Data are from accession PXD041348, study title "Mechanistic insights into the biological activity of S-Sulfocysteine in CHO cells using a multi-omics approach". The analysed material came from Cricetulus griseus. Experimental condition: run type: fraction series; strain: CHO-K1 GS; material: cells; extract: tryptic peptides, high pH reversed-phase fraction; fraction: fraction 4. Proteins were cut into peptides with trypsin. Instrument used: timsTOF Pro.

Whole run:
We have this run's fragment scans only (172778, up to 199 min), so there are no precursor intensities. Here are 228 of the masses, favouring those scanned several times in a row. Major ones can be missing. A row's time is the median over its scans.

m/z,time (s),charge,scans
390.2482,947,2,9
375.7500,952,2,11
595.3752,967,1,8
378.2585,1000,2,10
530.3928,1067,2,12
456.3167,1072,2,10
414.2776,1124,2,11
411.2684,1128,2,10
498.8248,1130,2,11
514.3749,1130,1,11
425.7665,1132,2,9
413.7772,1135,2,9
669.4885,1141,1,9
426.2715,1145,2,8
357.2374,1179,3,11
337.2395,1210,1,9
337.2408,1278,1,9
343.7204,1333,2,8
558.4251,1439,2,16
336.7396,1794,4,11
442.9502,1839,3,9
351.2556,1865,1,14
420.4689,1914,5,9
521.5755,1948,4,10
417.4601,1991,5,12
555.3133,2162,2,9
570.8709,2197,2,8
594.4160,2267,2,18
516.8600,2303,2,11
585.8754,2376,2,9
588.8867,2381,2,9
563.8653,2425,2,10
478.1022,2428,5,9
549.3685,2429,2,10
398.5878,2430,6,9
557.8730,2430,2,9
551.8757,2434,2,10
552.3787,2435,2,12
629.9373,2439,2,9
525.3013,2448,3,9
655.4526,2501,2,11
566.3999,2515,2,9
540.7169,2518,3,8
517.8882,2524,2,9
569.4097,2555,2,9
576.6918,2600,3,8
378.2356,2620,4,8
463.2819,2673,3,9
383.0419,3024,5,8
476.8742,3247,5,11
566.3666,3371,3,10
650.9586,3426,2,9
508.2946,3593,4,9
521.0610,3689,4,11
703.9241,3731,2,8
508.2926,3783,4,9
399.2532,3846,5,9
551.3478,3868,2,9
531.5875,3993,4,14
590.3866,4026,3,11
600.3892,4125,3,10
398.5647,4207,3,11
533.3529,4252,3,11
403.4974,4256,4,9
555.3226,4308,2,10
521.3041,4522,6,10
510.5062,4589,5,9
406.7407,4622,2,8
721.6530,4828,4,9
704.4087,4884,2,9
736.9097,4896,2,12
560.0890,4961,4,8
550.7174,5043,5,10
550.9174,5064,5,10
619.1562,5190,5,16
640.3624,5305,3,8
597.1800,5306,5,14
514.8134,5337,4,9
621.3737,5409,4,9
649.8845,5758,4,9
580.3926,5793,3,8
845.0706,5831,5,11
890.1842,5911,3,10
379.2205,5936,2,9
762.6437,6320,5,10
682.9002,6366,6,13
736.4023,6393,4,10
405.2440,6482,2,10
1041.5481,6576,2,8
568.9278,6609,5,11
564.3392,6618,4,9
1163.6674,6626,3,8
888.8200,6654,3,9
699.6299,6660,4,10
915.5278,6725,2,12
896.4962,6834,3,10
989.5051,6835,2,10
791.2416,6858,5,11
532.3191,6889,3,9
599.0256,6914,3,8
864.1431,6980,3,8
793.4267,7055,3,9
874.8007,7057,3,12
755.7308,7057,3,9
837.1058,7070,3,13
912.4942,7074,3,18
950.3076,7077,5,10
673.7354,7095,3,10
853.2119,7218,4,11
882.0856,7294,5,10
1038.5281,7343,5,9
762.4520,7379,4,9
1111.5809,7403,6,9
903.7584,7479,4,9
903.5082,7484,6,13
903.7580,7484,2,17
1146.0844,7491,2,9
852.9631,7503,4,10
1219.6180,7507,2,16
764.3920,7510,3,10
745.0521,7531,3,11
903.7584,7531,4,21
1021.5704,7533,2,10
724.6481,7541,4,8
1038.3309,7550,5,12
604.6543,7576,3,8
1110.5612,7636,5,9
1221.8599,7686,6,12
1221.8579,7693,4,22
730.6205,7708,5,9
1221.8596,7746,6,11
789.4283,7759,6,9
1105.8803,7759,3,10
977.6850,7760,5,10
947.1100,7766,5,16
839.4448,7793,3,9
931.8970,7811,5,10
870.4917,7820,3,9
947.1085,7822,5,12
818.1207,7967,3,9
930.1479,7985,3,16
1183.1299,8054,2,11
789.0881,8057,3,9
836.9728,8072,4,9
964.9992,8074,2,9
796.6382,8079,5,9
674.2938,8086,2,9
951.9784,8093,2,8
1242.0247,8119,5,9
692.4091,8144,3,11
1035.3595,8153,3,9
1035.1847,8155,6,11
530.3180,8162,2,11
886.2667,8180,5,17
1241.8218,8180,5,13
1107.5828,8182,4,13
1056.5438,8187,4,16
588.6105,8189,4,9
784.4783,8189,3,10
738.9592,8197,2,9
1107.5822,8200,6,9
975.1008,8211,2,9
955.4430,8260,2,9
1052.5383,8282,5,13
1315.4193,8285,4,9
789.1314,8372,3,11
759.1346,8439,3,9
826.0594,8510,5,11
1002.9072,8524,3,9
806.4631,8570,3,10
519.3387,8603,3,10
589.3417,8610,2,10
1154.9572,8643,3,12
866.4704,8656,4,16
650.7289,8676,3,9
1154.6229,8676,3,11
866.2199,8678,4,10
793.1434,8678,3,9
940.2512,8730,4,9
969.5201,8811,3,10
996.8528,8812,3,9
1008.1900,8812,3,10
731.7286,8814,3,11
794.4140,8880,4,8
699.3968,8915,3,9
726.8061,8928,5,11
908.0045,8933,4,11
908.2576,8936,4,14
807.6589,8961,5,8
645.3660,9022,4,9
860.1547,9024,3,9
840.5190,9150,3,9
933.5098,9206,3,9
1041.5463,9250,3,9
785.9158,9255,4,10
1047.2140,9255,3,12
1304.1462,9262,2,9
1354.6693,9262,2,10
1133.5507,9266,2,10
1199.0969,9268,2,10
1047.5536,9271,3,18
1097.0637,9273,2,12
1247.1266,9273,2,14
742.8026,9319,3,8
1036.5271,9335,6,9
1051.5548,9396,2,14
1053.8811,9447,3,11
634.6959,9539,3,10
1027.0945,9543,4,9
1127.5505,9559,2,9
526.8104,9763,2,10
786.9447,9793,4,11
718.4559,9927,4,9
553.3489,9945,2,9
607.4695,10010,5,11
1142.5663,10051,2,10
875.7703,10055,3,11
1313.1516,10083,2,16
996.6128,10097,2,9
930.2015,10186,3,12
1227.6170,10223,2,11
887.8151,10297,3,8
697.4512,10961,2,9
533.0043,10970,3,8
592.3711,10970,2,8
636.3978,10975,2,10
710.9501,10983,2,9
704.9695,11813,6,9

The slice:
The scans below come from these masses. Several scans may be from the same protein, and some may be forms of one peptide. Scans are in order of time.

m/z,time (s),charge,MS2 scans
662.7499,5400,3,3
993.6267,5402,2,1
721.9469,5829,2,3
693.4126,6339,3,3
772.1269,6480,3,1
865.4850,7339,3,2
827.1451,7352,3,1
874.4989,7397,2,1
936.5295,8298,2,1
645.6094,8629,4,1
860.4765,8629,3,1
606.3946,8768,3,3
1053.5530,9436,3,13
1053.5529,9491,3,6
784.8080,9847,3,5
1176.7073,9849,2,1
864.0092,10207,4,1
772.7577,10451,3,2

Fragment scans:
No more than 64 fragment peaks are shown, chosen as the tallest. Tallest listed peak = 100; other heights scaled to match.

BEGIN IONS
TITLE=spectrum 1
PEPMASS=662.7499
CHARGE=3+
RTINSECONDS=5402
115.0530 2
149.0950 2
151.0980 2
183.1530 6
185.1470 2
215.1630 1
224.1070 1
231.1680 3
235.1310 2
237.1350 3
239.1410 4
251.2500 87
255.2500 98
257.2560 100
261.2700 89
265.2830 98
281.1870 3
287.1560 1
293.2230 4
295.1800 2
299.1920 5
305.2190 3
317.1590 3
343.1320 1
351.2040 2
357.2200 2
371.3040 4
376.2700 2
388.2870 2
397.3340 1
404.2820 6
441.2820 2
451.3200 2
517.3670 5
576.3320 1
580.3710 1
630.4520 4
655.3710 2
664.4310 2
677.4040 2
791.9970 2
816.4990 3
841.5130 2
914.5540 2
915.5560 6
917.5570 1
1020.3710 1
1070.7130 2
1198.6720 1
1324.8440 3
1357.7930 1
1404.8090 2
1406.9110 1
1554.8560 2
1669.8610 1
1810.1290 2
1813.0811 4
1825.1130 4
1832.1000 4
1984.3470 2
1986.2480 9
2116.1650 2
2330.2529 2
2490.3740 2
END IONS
Top hit: [TMTpro]-VLLGETGK[TMTpro]EK[TMTpro] [very likely, 90%]
Source protein: Small ribosomal subunit protein uS17 (Rps11, G3I004)
Peak labels:
451.3200 → y1
580.3710 → y2
791.9970 → y9++
404.2820 → b1
517.3670 → b2
630.4520 → b3
816.4990 → b5
917.5570 → b6
1406.9110 → b8
1986.2480 → precursor

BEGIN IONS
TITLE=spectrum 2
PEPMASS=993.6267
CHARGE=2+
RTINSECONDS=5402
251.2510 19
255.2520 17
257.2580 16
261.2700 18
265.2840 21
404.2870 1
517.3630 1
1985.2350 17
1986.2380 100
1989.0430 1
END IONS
Top hit: [TMTpro]-VLLGETGK[TMTpro]EK[TMTpro] [toss-up, 60%]; none of these [toss-up, 40%]
Source protein: Small ribosomal subunit protein uS17 (Rps11, G3I004), if the peptide is right
Peak labels:
404.2870 → b1
517.3630 → b2
1986.2380 → precursor

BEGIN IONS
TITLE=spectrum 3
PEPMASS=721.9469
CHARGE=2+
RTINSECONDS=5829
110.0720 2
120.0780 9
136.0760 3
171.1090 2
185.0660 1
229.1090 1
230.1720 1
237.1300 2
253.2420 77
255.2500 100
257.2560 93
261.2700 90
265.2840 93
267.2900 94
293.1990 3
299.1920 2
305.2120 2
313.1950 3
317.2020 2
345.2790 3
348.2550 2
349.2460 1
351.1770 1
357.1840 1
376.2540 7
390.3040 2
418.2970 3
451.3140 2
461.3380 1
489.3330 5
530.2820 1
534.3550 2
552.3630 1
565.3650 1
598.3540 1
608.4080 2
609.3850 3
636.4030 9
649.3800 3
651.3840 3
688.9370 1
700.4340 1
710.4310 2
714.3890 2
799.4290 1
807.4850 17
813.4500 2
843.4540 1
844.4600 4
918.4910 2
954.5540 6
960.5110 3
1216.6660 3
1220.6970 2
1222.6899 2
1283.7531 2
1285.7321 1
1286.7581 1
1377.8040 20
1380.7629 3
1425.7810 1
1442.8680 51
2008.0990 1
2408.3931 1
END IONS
Top hit: [TMTpro]-AIFPTGTK[TMTpro] [very likely, 90%]
Source protein: Xaa-Pro aminopeptidase 1 (Xpnpep1, A0A8C2MYB7)
Peak labels:
451.3140 → y1
552.3630 → y2
609.3850 → y3
710.4310 → y4
807.4850 → y5
954.5540 → y6
376.2540 → b1
489.3330 → b2
636.4030 → b3
534.3550 → y2-H2O
348.2550 → a1
461.3380 → a2
608.4080 → a3
120.0780 → imm(F)
305.2120 → cleaved tag

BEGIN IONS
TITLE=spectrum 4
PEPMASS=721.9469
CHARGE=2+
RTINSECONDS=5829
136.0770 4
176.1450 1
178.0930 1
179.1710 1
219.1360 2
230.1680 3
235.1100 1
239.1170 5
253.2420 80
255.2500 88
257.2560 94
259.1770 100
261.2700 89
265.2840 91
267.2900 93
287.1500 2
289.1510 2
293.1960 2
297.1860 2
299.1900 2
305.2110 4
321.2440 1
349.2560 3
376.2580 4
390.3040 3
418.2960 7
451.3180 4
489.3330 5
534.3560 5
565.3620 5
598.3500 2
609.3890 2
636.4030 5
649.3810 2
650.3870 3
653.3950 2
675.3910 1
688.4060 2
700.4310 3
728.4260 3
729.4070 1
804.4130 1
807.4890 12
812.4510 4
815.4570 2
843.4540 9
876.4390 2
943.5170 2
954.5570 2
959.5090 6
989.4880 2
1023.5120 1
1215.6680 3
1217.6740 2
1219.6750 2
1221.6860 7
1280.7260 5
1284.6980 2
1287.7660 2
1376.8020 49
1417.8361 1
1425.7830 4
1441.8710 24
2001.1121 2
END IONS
The same precursor as scan 3 and at about the same time. Recurring here: that scan's b2, b3, y1, y3, y5 and y6.
Top hit: [TMTpro]-AIFPTGTK[TMTpro] [toss-up, 55%]; [TMTpro]-AIFLADGK[TMTpro] [long shot, 5%]; none of these [toss-up, 40%]
More than one sequence is compatible with the scan.
Source protein: Xaa-Pro aminopeptidase 1 (Xpnpep1, A0A8C2MYB7), if the peptide is right
Peak labels (first sequence):
451.3180 → y1
609.3890 → y3
807.4890 → y5
954.5570 → y6
489.3330 → b2
636.4030 → b3
534.3560 → y2-H2O

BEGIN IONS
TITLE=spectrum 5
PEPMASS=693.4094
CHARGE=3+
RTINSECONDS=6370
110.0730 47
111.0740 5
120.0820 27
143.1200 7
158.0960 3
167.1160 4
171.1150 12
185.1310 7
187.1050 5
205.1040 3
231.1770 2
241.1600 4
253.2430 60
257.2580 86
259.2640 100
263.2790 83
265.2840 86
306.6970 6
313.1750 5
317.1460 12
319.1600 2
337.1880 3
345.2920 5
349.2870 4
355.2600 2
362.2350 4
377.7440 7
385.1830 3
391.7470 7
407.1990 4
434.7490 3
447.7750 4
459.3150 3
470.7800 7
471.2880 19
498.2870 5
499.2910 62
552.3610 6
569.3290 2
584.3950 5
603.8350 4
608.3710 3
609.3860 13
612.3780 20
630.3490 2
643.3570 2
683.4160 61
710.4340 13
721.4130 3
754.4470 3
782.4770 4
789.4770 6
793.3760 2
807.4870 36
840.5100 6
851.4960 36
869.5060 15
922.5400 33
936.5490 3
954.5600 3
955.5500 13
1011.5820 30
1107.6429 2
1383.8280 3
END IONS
Against scan 3, the neutral mass is about 635.33 Da heavier. Recurring here: that scan's y2, y3, y4, y5 and y6. Shifted by that mass: scan 3's b1 to 1011.5820 (b8 here).
Top hit: [TMTpro]-GHIAVSAAIFPTGTK[TMTpro] [near certain, 99%]
Source protein: Xaa-Pro aminopeptidase 1 (Xpnpep1, A0A8C2MYB7)
Peak labels:
552.3610 → y2
609.3860 → y3
710.4340 → y4
807.4870 → y5
954.5600 → y6
362.2350 → b1
499.2910 → b2
612.3780 → b3
306.6970 → b3++
683.4160 → b4
782.4770 → b5
391.7470 → b5++
869.5060 → b6
470.7800 → b7++
1011.5820 → b8
789.4770 → y5-H2O
936.5490 → y6-H2O
851.4960 → b6-H2O
922.5400 → b7-H2O
584.3950 → a3
110.0730 → imm(H)
120.0820 → imm(F)

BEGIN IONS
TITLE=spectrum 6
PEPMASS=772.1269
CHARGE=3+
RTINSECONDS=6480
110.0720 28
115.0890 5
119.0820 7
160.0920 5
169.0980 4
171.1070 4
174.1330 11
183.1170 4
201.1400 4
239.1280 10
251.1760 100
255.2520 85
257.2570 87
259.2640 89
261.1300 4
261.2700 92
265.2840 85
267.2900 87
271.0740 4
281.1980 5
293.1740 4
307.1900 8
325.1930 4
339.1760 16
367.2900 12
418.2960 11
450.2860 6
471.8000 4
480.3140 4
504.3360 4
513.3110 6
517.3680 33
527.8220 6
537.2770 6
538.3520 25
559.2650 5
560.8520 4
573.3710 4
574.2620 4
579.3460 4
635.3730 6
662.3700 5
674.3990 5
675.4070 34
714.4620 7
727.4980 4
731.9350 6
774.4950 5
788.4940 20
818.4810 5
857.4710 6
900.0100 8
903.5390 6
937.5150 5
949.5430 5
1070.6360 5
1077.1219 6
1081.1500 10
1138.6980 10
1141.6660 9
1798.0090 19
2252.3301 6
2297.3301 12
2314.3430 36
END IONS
Top hit: [TMTpro]-LVPLNTQSQQLIHSK[TMTpro] [near certain, 99%]
Source protein: Periodic tryptophan protein 2 homolog (I79_006855, G3H8W8)
Peak labels:
538.3520 → y2
675.4070 → y3
788.4940 → y4
579.3460 → y7++
1798.0090 → y13
418.2960 → b1
517.3680 → b2
727.4980 → b4
1070.6360 → b7
110.0720 → imm(H)

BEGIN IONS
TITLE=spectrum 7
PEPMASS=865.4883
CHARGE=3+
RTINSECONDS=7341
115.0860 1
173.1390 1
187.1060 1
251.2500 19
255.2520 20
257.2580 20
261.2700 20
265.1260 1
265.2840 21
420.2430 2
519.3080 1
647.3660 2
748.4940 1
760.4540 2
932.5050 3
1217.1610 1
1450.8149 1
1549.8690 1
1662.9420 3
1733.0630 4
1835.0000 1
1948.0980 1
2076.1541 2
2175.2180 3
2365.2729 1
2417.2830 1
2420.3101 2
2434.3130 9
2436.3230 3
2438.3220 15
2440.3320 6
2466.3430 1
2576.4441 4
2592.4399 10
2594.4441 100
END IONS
Top hit: [TMTpro]-DVQIGDIVTVGEC[Carbamidomethyl]RPLSK[TMTpro] [very likely, 90%]
Source protein: Small ribosomal subunit protein uS17 (Rps11, G3I004)
Peak labels:
748.4940 → y4
1450.8149 → y10
1549.8690 → y11
1662.9420 → y12
1835.0000 → y14
1948.0980 → y15
2076.1541 → y16
2175.2180 → y17
420.2430 → b1
519.3080 → b2
647.3660 → b3
760.4540 → b4
932.5050 → b6
2594.4441 → precursor

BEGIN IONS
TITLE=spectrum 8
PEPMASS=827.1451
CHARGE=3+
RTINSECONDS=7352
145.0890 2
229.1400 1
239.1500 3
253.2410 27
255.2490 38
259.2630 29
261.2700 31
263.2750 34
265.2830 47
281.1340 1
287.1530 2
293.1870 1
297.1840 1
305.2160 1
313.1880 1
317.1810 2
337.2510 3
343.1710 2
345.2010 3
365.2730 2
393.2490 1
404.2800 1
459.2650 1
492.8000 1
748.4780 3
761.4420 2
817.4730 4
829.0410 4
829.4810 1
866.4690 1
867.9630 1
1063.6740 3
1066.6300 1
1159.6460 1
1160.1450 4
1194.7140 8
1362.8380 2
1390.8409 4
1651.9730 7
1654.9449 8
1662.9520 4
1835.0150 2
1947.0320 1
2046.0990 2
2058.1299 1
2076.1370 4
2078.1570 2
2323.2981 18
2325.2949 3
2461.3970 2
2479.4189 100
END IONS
Top hit: [TMTpro]-VQIGDIVTVGEC[Carbamidomethyl]RPLSK[TMTpro] [long shot, 30%]; none of these [likely, 70%]
Source protein: Small ribosomal subunit protein uS17 (Rps11, G3I004), if the peptide is right
Peak labels:
748.4780 → y4
1662.9520 → y12
1835.0150 → y14
2076.1370 → y16
404.2800 → b1
817.4730 → b5
866.4690 → b13++
2058.1299 → y16-H2O
2479.4189 → precursor
305.2160 → cleaved tag

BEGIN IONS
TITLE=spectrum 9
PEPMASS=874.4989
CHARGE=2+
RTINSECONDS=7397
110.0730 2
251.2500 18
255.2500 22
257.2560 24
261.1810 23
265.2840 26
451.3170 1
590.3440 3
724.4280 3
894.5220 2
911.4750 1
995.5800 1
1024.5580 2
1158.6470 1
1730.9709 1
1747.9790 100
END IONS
Top hit: [TMTpro]-GLDYTGISWK[TMTpro] [very likely, 90%]
Source protein: Xaa-Pro aminopeptidase 1 (Xpnpep1, A0A8C2MYB7)
Peak labels:
451.3170 → y1
724.4280 → y3
995.5800 → y6
1158.6470 → y7
590.3440 → b3
911.4750 → b6
1024.5580 → b7
1747.9790 → precursor

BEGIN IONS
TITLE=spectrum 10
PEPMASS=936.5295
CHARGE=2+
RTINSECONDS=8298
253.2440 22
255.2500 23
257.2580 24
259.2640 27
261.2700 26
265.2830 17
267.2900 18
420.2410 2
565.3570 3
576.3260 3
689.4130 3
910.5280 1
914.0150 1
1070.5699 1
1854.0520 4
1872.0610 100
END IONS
Top hit: [TMTpro]-DGVILC[Carbamidomethyl]TLMNK[TMTpro] [very likely, 90%]
Source protein: Calponin (H671_5g15061, A0A061HZQ6)
Peak labels:
565.3570 → y2
910.5280 → y5
1070.5699 → y6
420.2410 → b1
576.3260 → b3
689.4130 → b4

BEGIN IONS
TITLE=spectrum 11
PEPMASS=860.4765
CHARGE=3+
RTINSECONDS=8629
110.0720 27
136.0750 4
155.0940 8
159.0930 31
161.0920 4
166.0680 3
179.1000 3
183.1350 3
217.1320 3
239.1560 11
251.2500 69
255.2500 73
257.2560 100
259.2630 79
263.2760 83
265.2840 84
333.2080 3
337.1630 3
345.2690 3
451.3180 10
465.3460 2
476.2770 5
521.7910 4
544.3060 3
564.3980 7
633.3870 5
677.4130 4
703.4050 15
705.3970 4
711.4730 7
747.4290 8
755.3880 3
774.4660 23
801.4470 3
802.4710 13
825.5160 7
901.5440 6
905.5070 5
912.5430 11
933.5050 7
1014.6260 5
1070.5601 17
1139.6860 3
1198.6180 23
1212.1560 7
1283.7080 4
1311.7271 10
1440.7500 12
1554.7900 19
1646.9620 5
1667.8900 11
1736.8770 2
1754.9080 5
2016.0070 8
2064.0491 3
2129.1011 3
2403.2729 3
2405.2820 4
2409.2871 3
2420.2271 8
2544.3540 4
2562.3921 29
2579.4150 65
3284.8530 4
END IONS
Top hit: [TMTpro]-SLQNWHQLENLSNFIK[TMTpro] [near certain, 99%]
Source protein: Calponin (H671_5g15061, A0A061HZQ6)
Peak labels:
451.3180 → y1
564.3980 → y2
711.4730 → y3
825.5160 → y4
912.5430 → y5
1139.6860 → y7
633.3870 → b3
747.4290 → b4
933.5050 → b5
1070.5601 → b6
1198.6180 → b7
1311.7271 → b8
1440.7500 → b9
1554.7900 → b10
1667.8900 → b11
1754.9080 → b12
2016.0070 → b14
2129.1011 → b15
1736.8770 → b12-H2O
905.5070 → a5
1283.7080 → a8
2579.4150 → precursor
110.0720 → imm(H)
159.0930 → imm(W)

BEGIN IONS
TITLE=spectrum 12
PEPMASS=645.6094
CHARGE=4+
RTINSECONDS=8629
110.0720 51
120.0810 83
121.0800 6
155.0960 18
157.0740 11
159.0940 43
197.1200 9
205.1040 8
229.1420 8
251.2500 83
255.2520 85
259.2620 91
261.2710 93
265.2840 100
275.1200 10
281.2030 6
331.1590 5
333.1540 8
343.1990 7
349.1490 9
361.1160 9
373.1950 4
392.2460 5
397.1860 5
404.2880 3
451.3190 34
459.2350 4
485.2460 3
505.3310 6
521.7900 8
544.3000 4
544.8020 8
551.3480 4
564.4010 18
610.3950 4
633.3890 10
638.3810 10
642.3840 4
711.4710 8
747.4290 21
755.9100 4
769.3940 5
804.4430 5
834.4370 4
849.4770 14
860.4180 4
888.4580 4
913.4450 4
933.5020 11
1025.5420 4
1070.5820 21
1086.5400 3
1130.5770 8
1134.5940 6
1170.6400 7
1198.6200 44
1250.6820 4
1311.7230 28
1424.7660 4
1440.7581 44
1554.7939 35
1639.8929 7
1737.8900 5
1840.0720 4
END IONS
The same neutral mass as scan 11, at another charge and at about the same time. Shared peaks include that scan's b6, b7, b8, b9, b10, y1, y2 and y3.
Top hit: [TMTpro]-SLQNWHQLENLSNFIK[TMTpro] [near certain, 99%]
Source protein: Calponin (H671_5g15061, A0A061HZQ6)
Peak labels:
451.3190 → y1
564.4010 → y2
711.4710 → y3
392.2460 → b1
505.3310 → b2
633.3890 → b3
747.4290 → b4
933.5020 → b5
1070.5820 → b6
1198.6200 → b7
1311.7230 → b8
1440.7581 → b9
1554.7939 → b10
834.4370 → b11++
1250.6820 → y8-H2O
769.3940 → b10-NH3++
1737.8900 → b12-NH3
349.1490 → int(SNF)
110.0720 → imm(H)
120.0810 → imm(F)
159.0940 → imm(W)

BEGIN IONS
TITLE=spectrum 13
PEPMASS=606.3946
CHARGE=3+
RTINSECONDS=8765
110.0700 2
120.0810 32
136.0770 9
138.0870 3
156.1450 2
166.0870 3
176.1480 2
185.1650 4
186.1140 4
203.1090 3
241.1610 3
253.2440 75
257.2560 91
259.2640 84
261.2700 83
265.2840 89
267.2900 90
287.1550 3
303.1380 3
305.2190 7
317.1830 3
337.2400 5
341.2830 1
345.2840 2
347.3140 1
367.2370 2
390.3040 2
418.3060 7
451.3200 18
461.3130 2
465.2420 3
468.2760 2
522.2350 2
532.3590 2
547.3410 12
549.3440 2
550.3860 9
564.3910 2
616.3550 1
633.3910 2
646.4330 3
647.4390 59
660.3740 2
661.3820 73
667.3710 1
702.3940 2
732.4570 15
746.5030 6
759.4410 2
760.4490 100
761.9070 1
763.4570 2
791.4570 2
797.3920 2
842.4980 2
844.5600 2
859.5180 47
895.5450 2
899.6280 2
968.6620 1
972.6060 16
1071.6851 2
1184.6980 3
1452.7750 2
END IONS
Top hit: [TMTpro]-IENVVLVVPVK[TMTpro] [near certain, 99%]
Source protein: Xaa-Pro aminopeptidase 1 (Xpnpep1, A0A8C2MYB7)
Peak labels:
451.3200 → y1
550.3860 → y2
647.4390 → y3
746.5030 → y4
547.3410 → b2
661.3820 → b3
760.4490 → b4
859.5180 → b5
972.6060 → b6
1071.6851 → b7
842.4980 → b5-NH3
390.3040 → a1
633.3910 → a3
732.4570 → a4

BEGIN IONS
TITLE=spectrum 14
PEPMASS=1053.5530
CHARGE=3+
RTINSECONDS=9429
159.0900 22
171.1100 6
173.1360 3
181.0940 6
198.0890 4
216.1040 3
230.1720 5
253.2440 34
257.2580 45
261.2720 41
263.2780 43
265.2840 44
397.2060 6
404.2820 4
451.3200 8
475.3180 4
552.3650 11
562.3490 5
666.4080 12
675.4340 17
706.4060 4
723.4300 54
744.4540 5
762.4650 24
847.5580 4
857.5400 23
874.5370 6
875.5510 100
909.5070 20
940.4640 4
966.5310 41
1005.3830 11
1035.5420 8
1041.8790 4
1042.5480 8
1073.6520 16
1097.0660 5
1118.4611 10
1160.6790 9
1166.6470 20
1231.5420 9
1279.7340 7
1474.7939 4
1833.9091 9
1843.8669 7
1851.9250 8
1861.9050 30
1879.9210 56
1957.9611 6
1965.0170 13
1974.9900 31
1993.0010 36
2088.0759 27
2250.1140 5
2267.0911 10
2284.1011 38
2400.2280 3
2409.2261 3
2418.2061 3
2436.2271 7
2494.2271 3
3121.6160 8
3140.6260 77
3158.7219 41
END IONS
Top hit: IFTGDK[TMTpro]VTLSC[Carbamidomethyl]HGNNSLQENSTK[TMTpro] [long shot, 25%]; [TMTpro]-GIGSVGPRGPPGPPGPQGESRTGPPGSTGSR selected as M+1 [long shot, 20%]; none of these [toss-up, 55%]
More than one sequence is compatible with the scan.
Source protein: Fc receptor, IgE, high affinity I, alpha polypeptide (A0A8C2LSS1), if the peptide is right
Peak labels (first sequence):
451.3200 → y1
552.3650 → y2
1879.9210 → y14
940.4640 → y14++
1993.0010 → y15
1097.0660 → y17++
1861.9050 → y14-H2O
1974.9900 → y15-H2O

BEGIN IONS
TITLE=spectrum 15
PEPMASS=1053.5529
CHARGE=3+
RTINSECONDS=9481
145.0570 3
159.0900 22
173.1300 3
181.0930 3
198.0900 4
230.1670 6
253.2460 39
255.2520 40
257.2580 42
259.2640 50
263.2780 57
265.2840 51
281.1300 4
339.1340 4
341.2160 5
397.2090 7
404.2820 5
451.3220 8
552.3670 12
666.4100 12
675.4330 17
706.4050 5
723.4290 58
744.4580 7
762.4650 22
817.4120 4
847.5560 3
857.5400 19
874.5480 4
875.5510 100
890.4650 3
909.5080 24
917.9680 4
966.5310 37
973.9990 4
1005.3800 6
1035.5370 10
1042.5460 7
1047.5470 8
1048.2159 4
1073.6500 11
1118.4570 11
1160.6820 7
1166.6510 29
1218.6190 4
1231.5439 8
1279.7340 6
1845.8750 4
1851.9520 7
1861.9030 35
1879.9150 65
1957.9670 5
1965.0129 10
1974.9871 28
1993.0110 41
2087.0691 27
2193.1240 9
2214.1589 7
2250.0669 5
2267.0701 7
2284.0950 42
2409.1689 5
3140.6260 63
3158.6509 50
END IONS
Top hit: not identified

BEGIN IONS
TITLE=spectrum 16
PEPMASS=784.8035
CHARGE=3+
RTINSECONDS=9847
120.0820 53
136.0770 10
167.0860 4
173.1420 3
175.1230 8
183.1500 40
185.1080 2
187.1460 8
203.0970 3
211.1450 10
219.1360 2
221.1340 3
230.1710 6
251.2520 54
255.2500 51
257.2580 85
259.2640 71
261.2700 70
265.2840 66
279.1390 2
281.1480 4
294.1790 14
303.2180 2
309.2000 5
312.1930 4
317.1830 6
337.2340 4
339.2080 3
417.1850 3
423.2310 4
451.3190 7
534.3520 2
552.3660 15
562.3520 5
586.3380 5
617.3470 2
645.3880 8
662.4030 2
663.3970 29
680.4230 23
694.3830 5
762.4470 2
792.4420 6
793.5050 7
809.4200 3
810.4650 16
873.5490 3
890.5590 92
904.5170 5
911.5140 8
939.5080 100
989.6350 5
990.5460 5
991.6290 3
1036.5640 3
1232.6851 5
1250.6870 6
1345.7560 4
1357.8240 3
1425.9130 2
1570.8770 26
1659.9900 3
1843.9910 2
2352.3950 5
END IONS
Top hit: [TMTpro]-GSLTFEPLTLVPIQTK[TMTpro] [near certain, 99%]
Source protein: Xaa-Pro aminopeptidase 1 (Xpnpep1, A0A8C2MYB7)
Peak labels:
451.3190 → y1
552.3660 → y2
680.4230 → y3
793.5050 → y4
890.5590 → y5
989.6350 → y6
562.3520 → b3
663.3970 → b4
810.4650 → b5
939.5080 → b6
1036.5640 → b7
1250.6870 → b9
645.3880 → b4-H2O
1232.6851 → b9-H2O
1345.7560 → b10-H2O
534.3520 → a3
911.5140 → a6
2352.3950 → precursor
294.1790 → int(PLT-H2O)
312.1930 → int(PLT)
120.0820 → imm(F)

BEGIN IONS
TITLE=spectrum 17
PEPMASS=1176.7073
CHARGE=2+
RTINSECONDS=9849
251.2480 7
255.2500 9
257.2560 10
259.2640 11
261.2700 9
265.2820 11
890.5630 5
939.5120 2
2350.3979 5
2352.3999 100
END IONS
Top hit: [TMTpro]-GSLTFEPLTLVPIQTK[TMTpro] [toss-up, 60%]; none of these [toss-up, 40%]
Source protein: Xaa-Pro aminopeptidase 1 (Xpnpep1, A0A8C2MYB7), if the peptide is right
Peak labels:
890.5630 → y5
939.5120 → b6
2352.3999 → precursor

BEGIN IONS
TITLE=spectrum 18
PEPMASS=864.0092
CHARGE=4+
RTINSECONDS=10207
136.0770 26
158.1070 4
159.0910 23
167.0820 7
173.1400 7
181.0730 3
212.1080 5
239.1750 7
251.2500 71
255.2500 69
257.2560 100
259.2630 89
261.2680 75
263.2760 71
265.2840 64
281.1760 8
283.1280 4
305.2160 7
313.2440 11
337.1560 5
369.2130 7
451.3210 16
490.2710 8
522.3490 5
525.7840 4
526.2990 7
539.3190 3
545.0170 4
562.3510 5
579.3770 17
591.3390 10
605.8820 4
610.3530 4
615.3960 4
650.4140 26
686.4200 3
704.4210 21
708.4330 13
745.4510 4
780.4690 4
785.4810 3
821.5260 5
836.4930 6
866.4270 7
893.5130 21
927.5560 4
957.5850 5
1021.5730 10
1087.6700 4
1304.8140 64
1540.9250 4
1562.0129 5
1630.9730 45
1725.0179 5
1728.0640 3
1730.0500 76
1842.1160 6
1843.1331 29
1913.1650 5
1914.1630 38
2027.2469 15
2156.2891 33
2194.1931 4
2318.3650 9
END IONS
Top hit: [TMTpro]-GQTLPAK[TMTpro]PSAAVLALEYLQGWAQK[TMTpro] [near certain, 99%]
Source protein: Uncharacterized protein C7orf50 homolog isoform X1 (CUNH7orf50, A0A9J7GY16)
Peak labels:
451.3210 → y1
579.3770 → y2
650.4140 → y3
836.4930 → y4
893.5130 → y5
1021.5730 → y6
591.3390 → b3
704.4210 → b4
1304.8140 → b7
780.4690 → b10++
1630.9730 → b11
1730.0500 → b12
1843.1331 → b13
1914.1630 → b14
957.5850 → b14++
2027.2469 → b15
2156.2891 → b16
562.3510 → y2-NH3
686.4200 → b4-H2O
539.3190 → int(PSAAVL)
785.4810 → int(PAK[TMTpro]PS)
136.0770 → imm(Y)
159.0910 → imm(W)
305.2160 → cleaved tag

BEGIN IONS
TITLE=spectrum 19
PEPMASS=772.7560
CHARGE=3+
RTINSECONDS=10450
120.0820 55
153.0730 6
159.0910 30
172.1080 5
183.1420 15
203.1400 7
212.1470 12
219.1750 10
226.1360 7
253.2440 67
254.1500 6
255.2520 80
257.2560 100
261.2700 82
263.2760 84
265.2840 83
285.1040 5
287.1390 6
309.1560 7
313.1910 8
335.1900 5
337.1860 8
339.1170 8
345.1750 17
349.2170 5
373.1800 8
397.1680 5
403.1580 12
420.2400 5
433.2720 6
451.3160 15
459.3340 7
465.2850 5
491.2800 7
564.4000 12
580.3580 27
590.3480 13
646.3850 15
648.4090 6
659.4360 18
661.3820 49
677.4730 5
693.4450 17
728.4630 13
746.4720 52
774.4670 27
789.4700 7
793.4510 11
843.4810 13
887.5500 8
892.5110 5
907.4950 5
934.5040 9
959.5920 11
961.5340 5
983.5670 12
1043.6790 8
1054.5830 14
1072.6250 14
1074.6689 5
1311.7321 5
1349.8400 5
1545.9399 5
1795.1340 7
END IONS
Top hit: [TMTpro]-DAVALC[Carbamidomethyl]ELFNWLEK[TMTpro] [near certain, 99%]
Source protein: Xaa-Pro aminopeptidase 1 (Xpnpep1, A0A8C2MYB7)
Peak labels:
451.3160 → y1
580.3580 → y2
693.4450 → y3
420.2400 → b1
491.2800 → b2
590.3480 → b3
661.3820 → b4
774.4670 → b5
934.5040 → b6
746.4720 → a5
120.0820 → imm(F)
159.0910 → imm(W)

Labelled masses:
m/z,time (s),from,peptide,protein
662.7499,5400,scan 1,[TMTpro]-VLLGETGK[TMTpro]EK[TMTpro],Rps11
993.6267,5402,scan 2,[TMTpro]-VLLGETGK[TMTpro]EK[TMTpro] (uncertain),"Rps11, if the peptide is right"
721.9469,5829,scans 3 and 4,[TMTpro]-AIFPTGTK[TMTpro],Xpnpep1
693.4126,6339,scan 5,[TMTpro]-GHIAVSAAIFPTGTK[TMTpro],Xpnpep1
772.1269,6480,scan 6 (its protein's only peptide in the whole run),[TMTpro]-LVPLNTQSQQLIHSK[TMTpro],Periodic tryptophan protein 2 homolog (G3H8W8) (rests on one peptide)
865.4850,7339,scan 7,[TMTpro]-DVQIGDIVTVGEC[Carbamidomethyl]RPLSK[TMTpro],Rps11
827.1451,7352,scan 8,[TMTpro]-VQIGDIVTVGEC[Carbamidomethyl]RPLSK[TMTpro] (only a guess),"Rps11, if the peptide is right"
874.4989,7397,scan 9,[TMTpro]-GLDYTGISWK[TMTpro],Xpnpep1
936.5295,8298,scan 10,[TMTpro]-DGVILC[Carbamidomethyl]TLMNK[TMTpro],Calponin (A0A061HZQ6)
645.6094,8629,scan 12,[TMTpro]-SLQNWHQLENLSNFIK[TMTpro],Calponin (A0A061HZQ6)
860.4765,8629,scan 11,[TMTpro]-SLQNWHQLENLSNFIK[TMTpro],Calponin (A0A061HZQ6)
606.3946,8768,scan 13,[TMTpro]-IENVVLVVPVK[TMTpro],Xpnpep1
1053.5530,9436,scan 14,IFTGDK[TMTpro]VTLSC[Carbamidomethyl]HGNNSLQENSTK[TMTpro] (only a guess),"Fc receptor, IgE, high affinity I, alpha polypeptide (A0A8C2LSS1), if the peptide is right"
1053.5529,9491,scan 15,no label,-
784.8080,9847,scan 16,[TMTpro]-GSLTFEPLTLVPIQTK[TMTpro],Xpnpep1
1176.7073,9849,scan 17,[TMTpro]-GSLTFEPLTLVPIQTK[TMTpro] (uncertain),"Xpnpep1, if the peptide is right"
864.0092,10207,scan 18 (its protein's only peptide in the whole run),[TMTpro]-GQTLPAK[TMTpro]PSAAVLALEYLQGWAQK[TMTpro],CUNH7orf50 (rests on one peptide)
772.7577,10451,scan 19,[TMTpro]-DAVALC[Carbamidomethyl]ELFNWLEK[TMTpro],Xpnpep1

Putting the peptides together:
- Scans 1 and 7: 2 peptides of Small ribosomal subunit protein uS17 (Rps11, G3I004). These scans cover residues 23-32 and 119-136 of its 158 residues. Scans 2 and 8 may belong here too.
- Scans 3, 5, 9, 13, 16 and 19: 6 peptides of Xaa-Pro aminopeptidase 1 (Xpnpep1, A0A8C2MYB7). These scans cover residues 218-227, 385-398, 498-512, 584-594 and 603-618 of its 671 residues. Scans 4 and 17 may belong here too.
- Scans 10, 11 and 12: 2 peptides of Calponin (H671_5g15061, A0A061HZQ6). These scans cover residues 49-59 and 71-86 of its 2318 residues.